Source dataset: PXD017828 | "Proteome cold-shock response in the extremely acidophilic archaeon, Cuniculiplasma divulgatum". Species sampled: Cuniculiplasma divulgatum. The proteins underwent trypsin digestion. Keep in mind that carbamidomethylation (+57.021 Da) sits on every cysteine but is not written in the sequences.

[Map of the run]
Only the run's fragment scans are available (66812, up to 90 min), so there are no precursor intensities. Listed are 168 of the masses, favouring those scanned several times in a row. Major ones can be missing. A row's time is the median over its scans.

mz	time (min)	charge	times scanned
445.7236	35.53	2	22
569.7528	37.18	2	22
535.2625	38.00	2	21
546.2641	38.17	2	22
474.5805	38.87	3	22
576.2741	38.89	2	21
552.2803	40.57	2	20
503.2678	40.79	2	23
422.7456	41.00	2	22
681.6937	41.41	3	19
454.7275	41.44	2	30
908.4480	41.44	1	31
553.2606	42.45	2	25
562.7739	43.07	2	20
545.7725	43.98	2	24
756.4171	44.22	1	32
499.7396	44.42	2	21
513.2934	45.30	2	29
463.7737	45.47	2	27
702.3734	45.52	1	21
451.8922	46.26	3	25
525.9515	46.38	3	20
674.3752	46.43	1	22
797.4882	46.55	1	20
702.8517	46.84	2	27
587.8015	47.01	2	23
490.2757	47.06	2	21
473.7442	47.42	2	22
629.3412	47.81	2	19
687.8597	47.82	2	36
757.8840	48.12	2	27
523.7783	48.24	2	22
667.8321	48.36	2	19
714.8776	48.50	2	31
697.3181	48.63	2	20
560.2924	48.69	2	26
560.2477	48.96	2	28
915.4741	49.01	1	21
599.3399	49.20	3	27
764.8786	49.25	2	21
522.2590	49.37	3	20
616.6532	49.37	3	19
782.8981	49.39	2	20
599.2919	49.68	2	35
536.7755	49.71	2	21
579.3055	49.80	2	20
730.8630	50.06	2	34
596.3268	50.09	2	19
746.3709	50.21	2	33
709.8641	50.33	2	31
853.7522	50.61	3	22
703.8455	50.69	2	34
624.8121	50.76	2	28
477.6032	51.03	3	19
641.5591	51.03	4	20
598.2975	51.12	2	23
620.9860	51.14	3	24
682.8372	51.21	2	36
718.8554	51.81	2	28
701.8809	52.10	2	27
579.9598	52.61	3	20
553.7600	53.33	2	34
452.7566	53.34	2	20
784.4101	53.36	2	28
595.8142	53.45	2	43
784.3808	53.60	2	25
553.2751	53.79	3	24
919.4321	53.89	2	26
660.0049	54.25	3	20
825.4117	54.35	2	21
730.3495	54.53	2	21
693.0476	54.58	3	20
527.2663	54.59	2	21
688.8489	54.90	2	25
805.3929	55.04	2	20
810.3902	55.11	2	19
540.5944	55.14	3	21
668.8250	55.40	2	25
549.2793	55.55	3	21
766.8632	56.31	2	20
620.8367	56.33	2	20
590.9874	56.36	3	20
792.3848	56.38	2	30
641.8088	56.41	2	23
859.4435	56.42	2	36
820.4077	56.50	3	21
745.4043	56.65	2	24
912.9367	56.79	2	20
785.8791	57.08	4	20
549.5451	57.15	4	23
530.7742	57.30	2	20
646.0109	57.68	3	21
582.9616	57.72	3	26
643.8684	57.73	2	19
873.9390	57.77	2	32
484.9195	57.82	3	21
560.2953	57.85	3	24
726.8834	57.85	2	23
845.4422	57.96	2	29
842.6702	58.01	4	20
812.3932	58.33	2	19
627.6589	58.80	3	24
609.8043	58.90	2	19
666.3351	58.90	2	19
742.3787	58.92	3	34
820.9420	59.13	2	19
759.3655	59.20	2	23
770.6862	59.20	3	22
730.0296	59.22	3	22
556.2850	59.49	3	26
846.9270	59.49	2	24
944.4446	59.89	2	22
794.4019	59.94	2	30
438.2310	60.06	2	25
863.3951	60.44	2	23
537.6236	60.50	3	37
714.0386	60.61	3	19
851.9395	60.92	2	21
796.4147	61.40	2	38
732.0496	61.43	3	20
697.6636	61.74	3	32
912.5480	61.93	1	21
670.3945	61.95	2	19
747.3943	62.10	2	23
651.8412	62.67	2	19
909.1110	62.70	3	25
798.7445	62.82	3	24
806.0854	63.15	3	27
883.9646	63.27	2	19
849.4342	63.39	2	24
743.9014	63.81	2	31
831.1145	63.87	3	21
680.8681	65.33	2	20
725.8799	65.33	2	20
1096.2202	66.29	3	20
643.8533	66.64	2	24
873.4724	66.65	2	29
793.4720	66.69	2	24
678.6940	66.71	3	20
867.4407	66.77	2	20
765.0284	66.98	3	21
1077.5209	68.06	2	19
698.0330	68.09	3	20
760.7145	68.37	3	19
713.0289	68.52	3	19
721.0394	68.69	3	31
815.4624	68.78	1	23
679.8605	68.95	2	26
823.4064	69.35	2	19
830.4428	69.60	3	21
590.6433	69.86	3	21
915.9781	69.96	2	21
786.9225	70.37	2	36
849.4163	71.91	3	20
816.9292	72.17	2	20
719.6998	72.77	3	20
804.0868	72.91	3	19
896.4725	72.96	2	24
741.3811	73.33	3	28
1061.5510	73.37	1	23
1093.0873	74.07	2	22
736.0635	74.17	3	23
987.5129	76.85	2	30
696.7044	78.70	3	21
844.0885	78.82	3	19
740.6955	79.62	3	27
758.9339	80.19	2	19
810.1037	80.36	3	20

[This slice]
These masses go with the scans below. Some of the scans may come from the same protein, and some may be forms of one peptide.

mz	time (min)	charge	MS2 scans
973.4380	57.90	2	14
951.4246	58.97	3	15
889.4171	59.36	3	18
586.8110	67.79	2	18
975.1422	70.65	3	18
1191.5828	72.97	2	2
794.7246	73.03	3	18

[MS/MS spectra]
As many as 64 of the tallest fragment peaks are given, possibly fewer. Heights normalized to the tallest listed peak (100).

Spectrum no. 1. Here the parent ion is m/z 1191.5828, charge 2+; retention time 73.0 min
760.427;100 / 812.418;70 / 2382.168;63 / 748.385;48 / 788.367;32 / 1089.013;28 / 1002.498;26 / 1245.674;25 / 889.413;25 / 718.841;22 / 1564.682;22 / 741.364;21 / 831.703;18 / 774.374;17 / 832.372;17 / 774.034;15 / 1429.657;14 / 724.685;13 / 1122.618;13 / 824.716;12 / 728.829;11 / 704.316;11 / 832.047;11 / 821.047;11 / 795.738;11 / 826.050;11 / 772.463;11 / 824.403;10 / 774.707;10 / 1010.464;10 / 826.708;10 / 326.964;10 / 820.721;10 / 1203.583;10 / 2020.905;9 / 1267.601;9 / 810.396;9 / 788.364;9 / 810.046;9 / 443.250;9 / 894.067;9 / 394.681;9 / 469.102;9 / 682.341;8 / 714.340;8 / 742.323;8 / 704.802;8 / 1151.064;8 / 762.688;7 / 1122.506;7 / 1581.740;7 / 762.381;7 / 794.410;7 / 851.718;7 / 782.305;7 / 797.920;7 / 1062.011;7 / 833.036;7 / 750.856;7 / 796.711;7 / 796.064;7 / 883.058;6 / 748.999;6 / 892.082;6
Candidate: VQSNYVSLFNDIITPGECPTK (uncertain)
From: Uncharacterized protein (CPM_1461, A0A1N5VQF3), if the peptide is right
Assignments: 788.364 = y7 | 889.413 = y8 | 1002.498 = y9 | 1267.601 = b11 | 2020.905 = b18-NH3 | 2382.168 = p

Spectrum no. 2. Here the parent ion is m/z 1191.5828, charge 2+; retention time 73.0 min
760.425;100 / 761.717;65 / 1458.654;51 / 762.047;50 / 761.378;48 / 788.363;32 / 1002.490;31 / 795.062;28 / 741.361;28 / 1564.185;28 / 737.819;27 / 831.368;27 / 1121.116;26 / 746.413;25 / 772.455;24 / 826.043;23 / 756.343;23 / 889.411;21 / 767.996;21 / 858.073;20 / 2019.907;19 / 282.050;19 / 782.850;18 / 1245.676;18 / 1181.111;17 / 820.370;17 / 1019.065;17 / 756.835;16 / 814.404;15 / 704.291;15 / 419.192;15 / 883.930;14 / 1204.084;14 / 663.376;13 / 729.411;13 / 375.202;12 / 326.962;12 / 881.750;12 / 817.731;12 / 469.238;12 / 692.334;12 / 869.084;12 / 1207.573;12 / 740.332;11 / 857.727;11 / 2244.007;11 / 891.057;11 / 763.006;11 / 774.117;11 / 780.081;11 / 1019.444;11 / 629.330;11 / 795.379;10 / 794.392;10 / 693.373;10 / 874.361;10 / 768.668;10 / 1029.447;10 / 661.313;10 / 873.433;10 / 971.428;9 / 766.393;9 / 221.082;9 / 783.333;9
Candidate: VQSNYVSLFNDIITPGECPTK (uncertain)
From: Uncharacterized protein (CPM_1461, A0A1N5VQF3), if the peptide is right
Assignments: 788.363 = y7 | 889.411 = y8 | 1002.490 = y9 | 794.392 = y14-NH3++ | 873.433 = b8-H2O

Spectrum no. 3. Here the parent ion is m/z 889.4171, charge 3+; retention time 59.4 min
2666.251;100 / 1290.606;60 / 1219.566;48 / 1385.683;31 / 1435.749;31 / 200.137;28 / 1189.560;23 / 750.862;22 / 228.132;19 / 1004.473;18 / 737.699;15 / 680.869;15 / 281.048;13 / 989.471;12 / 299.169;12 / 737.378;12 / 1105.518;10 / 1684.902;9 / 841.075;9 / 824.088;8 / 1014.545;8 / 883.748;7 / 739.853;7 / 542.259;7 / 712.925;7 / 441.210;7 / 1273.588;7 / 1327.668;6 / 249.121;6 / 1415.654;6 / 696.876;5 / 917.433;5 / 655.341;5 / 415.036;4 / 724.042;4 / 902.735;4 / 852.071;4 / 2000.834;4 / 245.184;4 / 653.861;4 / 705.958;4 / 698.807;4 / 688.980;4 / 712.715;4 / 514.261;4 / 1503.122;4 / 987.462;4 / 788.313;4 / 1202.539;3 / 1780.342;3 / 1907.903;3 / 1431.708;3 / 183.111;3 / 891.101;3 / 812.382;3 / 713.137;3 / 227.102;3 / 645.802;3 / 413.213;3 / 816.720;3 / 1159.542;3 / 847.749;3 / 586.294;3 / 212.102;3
Candidate: DITPEHGYYIPEYVSNNPDLSSR (probable)
From: Thymidylate synthase ThyX (CPM_1360, A0A1R4A8B4)
Assignments: 989.471 = y9 | 987.462 = y17++ | 1219.566 = y21++ | 1189.560 = b10 | 1415.654 = b12 | 1159.542 = b20++ | 883.748 = p-NH3+++ | 2666.251 = p

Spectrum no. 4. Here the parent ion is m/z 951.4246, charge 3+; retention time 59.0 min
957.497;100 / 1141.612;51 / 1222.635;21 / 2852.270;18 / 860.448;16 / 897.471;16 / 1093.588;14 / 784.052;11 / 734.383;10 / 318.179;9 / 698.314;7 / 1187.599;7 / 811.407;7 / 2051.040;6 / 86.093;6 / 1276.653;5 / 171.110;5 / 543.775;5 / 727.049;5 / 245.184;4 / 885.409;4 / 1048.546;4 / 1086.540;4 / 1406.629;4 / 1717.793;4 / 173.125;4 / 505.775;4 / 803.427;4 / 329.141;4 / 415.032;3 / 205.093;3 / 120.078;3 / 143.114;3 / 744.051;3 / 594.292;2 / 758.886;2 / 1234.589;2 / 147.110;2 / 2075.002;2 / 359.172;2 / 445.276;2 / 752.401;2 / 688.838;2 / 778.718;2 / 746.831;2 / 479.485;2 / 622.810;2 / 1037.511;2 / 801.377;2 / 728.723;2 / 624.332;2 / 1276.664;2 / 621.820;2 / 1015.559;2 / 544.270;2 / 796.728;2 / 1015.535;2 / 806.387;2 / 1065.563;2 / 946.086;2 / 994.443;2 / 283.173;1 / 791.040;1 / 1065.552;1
Candidate: DWDSQTGTNYTGYSPNPSTFNTVTAK (uncertain)
From: Uncharacterized protein (CPM_1461, A0A1N5VQF3), if the peptide is right
Assignments: 147.110 = y1 | 1065.552 = y10 | 1276.653 = y12 | 1048.546 = y10-NH3 | 2852.270 = p | 120.078 = immonium F

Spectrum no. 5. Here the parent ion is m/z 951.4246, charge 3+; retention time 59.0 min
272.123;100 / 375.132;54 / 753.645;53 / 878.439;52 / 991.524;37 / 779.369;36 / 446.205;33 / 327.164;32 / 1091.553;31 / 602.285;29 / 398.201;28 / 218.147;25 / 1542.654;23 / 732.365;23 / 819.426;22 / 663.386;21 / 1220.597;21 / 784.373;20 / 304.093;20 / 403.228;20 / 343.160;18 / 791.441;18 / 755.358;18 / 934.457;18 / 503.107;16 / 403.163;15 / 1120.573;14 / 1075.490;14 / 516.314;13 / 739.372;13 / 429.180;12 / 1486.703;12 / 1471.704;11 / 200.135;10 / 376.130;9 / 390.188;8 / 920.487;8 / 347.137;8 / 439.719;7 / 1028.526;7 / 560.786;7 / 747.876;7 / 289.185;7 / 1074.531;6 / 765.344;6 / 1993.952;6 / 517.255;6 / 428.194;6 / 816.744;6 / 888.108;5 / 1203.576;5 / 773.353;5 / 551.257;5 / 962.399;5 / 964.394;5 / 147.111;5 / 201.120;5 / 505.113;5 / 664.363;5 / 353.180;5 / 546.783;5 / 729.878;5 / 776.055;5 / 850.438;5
Candidate: DWDSQTGTNYTGYSPNPSTFNTVTAK (uncertain)
From: Uncharacterized protein (CPM_1461, A0A1N5VQF3), if the peptide is right
Assignments: 147.111 = y1 | 218.147 = y2 | 201.120 = y2-NH3 | 755.358 = y14-NH3++

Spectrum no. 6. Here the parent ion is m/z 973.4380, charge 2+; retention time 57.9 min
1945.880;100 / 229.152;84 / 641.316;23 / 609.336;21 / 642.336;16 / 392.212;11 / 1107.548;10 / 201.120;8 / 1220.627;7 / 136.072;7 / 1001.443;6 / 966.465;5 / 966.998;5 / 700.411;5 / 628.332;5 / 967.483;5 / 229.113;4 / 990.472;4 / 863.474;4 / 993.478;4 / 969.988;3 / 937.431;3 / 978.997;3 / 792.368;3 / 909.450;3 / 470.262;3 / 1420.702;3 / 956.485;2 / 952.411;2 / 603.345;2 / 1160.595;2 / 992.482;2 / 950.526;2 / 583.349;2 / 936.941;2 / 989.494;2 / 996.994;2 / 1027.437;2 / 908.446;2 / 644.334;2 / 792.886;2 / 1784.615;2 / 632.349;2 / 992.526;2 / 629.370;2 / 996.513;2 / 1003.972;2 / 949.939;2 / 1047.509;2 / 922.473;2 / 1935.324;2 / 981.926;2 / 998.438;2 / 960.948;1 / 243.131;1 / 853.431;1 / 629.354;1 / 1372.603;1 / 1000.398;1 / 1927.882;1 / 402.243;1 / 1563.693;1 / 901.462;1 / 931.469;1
Candidate: TDFPLSSFQTEGEDSASK (uncertain)
From: Thymidylate synthase ThyX (CPM_1360, A0A1R4A8B4), if the peptide is right
Assignments: 392.212 = y4 | 1372.603 = y13

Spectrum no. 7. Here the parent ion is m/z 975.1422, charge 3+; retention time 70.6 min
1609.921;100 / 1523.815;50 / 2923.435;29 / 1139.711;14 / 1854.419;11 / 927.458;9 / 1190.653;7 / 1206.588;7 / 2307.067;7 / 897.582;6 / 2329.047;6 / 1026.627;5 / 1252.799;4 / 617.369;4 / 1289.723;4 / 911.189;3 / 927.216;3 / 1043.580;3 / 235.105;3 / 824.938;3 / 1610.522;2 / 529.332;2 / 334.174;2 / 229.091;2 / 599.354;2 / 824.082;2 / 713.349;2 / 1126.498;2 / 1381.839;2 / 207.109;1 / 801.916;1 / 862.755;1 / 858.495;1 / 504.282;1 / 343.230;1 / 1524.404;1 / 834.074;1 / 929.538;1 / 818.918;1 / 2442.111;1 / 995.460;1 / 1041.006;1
Candidate: FATIAIPLSDSGASNNSAPLCVAEFQDK (uncertain)
From: Uncharacterized protein (CPM_1461, A0A1N5VQF3), if the peptide is right
Assignments: 1206.588 = y10 | 2307.067 = y22 | 504.282 = b5 | 617.369 = b6 | 599.354 = b6-H2O

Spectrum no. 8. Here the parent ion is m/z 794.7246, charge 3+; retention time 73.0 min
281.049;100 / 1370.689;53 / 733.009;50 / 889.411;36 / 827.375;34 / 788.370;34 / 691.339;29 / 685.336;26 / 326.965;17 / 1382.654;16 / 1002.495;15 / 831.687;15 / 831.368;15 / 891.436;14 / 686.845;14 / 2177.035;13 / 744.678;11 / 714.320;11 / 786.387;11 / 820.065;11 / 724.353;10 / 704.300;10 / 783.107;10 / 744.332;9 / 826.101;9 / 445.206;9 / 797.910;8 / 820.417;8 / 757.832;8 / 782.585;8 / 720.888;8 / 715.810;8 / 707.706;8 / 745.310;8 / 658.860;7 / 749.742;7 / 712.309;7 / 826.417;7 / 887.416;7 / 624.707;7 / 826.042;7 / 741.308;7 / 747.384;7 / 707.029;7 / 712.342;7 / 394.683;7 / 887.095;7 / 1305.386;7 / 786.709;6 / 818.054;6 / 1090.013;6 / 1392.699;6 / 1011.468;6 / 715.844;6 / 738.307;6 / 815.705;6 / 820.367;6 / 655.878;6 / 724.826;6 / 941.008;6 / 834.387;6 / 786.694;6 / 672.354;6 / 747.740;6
Candidate: VQSNYVSLFNDIITPGECPTK (uncertain)
From: Uncharacterized protein (CPM_1461, A0A1N5VQF3), if the peptide is right
Assignments: 788.370 = y7 | 394.683 = y7++ | 889.411 = y8 | 445.206 = y8++ | 1002.495 = y9 | 691.339 = b6

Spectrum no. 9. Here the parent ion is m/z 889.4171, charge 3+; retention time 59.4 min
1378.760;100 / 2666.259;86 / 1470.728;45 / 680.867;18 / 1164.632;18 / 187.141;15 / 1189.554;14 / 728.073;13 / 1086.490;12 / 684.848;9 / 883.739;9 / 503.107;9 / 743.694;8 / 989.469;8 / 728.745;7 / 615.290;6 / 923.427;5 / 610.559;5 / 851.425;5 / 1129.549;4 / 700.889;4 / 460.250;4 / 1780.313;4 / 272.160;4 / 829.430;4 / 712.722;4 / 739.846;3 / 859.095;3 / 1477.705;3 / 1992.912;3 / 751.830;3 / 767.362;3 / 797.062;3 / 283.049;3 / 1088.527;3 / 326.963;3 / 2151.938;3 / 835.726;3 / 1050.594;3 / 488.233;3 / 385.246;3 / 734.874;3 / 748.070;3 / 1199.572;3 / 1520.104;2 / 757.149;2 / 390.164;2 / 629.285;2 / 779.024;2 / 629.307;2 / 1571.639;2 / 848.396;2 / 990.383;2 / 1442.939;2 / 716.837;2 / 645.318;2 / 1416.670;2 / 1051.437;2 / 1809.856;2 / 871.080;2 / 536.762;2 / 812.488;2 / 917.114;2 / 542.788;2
Candidate: DITPEHGYYIPEYVSNNPDLSSR (uncertain)
From: Thymidylate synthase ThyX (CPM_1360, A0A1R4A8B4), if the peptide is right
Assignments: 989.469 = y9 | 1088.527 = y10 | 1477.705 = y13 | 1189.554 = b10 | 1992.912 = b17 | 883.739 = p-NH3+++ | 2666.259 = p

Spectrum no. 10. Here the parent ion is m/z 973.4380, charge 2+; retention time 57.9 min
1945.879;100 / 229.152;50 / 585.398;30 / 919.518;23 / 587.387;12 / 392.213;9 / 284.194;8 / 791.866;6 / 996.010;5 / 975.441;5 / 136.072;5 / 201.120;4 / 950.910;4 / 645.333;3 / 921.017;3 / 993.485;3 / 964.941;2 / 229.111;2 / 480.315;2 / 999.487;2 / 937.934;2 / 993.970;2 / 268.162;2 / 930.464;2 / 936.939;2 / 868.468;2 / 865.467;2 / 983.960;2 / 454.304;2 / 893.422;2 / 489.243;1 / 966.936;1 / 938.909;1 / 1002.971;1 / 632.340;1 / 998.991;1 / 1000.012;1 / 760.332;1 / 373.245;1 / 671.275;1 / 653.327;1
Candidate: TDFPLSSFQTEGEDSASK (uncertain)
From: Thymidylate synthase ThyX (CPM_1360, A0A1R4A8B4), if the peptide is right
Assignments: 392.213 = y4 | 791.866 = y15++ | 964.941 = p-NH3++ | 1945.879 = p

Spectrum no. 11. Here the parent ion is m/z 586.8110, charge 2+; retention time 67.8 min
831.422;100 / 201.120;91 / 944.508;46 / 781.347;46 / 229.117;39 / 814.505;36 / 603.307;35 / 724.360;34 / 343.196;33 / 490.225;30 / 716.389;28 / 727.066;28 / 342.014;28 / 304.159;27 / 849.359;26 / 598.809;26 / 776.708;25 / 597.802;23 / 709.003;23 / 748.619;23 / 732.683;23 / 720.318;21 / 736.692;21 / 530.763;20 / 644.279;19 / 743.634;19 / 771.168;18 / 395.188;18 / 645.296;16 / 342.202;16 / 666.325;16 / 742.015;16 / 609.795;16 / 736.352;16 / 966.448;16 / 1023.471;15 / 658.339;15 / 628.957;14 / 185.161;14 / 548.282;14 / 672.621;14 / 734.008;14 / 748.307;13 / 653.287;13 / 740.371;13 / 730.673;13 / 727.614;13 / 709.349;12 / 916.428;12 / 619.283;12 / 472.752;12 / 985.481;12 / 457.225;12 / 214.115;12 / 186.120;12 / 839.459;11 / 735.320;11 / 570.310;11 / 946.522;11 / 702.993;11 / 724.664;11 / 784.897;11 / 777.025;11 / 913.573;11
Candidate: DIIDLIADER (secure)
From: Thymidylate synthase ThyX (CPM_1360, A0A1R4A8B4)
Assignments: 304.159 = y2 | 490.225 = y4 | 603.307 = y5 | 716.389 = y6 | 831.422 = y7 | 944.508 = y8 | 472.752 = y8++ | 229.117 = b2 | 342.202 = b3 | 457.225 = b4 | 570.310 = b5 | 201.120 = a2

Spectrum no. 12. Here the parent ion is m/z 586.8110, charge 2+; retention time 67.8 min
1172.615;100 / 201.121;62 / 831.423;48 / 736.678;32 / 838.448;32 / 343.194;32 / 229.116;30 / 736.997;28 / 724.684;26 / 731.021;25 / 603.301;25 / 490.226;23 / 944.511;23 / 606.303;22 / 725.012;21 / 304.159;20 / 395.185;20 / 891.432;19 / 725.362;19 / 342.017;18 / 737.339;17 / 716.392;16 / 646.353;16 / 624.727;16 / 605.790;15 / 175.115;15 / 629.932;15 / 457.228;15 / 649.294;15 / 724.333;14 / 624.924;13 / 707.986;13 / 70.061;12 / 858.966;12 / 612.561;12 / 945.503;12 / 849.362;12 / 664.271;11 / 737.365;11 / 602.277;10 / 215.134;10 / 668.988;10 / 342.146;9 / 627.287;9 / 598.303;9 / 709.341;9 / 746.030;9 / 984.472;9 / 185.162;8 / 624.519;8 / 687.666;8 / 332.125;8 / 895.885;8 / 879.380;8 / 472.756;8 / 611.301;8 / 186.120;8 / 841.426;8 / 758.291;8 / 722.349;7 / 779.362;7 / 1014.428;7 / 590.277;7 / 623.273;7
Same precursor as scan 11 and at about the same time. Shared peaks include scan 11's b4, y2, y4, y5, y6, y7, y8 and y8++.
Candidate: DIIDLIADER (secure)
From: Thymidylate synthase ThyX (CPM_1360, A0A1R4A8B4)
Assignments: 304.159 = y2 | 490.226 = y4 | 603.301 = y5 | 716.392 = y6 | 831.423 = y7 | 944.511 = y8 | 472.756 = y8++ | 229.116 = b2 | 457.228 = b4 | 201.121 = a2 | 1172.615 = p

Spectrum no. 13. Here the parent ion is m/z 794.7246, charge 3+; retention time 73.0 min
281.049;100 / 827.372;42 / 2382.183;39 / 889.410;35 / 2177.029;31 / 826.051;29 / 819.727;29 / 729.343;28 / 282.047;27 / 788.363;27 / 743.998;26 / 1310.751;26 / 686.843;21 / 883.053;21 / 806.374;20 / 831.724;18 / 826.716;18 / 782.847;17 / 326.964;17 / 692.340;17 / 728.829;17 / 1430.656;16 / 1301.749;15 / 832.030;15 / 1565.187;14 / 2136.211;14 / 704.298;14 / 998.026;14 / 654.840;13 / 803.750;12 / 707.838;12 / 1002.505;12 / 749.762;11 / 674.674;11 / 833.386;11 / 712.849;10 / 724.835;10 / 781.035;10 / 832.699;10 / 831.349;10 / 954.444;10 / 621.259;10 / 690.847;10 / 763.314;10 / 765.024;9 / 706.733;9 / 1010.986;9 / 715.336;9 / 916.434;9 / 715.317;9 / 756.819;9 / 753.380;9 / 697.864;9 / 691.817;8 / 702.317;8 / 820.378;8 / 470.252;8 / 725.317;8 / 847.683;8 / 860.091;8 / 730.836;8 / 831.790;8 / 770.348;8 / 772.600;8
Candidate: VQSNYVSLFNDIITPGECPTK (uncertain)
From: Uncharacterized protein (CPM_1461, A0A1N5VQF3), if the peptide is right
Assignments: 788.363 = y7 | 889.410 = y8 | 1002.505 = y9 | 770.348 = y7-H2O

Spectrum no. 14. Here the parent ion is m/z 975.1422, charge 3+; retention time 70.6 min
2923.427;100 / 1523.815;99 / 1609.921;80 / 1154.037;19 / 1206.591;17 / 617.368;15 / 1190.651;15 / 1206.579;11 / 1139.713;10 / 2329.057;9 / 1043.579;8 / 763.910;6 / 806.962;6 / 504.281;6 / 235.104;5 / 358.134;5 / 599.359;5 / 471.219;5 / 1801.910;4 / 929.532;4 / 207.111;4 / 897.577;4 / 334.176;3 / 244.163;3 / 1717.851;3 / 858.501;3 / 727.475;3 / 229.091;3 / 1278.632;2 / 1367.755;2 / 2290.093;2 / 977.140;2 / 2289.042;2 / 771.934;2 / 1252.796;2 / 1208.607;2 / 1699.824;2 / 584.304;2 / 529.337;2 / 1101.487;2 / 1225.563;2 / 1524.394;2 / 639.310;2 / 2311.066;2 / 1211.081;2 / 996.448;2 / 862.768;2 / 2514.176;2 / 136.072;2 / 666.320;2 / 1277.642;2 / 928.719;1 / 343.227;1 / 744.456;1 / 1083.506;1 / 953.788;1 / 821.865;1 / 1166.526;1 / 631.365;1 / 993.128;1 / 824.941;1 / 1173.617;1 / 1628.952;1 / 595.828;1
Candidate: FATIAIPLSDSGASNNSAPLCVAEFQDK (probable)
From: Uncharacterized protein (CPM_1461, A0A1N5VQF3)
Assignments: 666.320 = y5 | 996.448 = y8 | 1206.579 = y10 | 1277.642 = y11 | 639.310 = y11++ | 1154.037 = y22++ | 504.281 = b5 | 617.368 = b6 | 1173.617 = b12 | 1717.851 = b18 | 2289.042 = y22-H2O | 599.359 = b6-H2O | 1699.824 = b18-H2O | 2923.427 = p

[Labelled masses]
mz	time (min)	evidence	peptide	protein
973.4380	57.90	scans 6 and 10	TDFPLSSFQTEGEDSASK (uncertain)	Thymidylate synthase ThyX (A0A1R4A8B4), if the peptide is right
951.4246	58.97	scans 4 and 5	DWDSQTGTNYTGYSPNPSTFNTVTAK (uncertain)	Uncharacterized protein (A0A1N5VQF3), if the peptide is right
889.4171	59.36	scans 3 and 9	DITPEHGYYIPEYVSNNPDLSSR	Thymidylate synthase ThyX (A0A1R4A8B4)
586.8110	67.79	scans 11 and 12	DIIDLIADER	Thymidylate synthase ThyX (A0A1R4A8B4)
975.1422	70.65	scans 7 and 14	FATIAIPLSDSGASNNSAPLCVAEFQDK	Uncharacterized protein (A0A1N5VQF3)
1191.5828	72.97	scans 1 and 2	VQSNYVSLFNDIITPGECPTK (uncertain)	Uncharacterized protein (A0A1N5VQF3), if the peptide is right
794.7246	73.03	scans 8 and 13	VQSNYVSLFNDIITPGECPTK (uncertain)	Uncharacterized protein (A0A1N5VQF3), if the peptide is right

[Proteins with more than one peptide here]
- Scans 3, 11 and 12: 2 peptides of Thymidylate synthase ThyX (CPM_1360, A0A1R4A8B4). These scans cover residues 315-324 and 366-388 of its 497 residues. Scans 6, 9 and 10 may belong here too.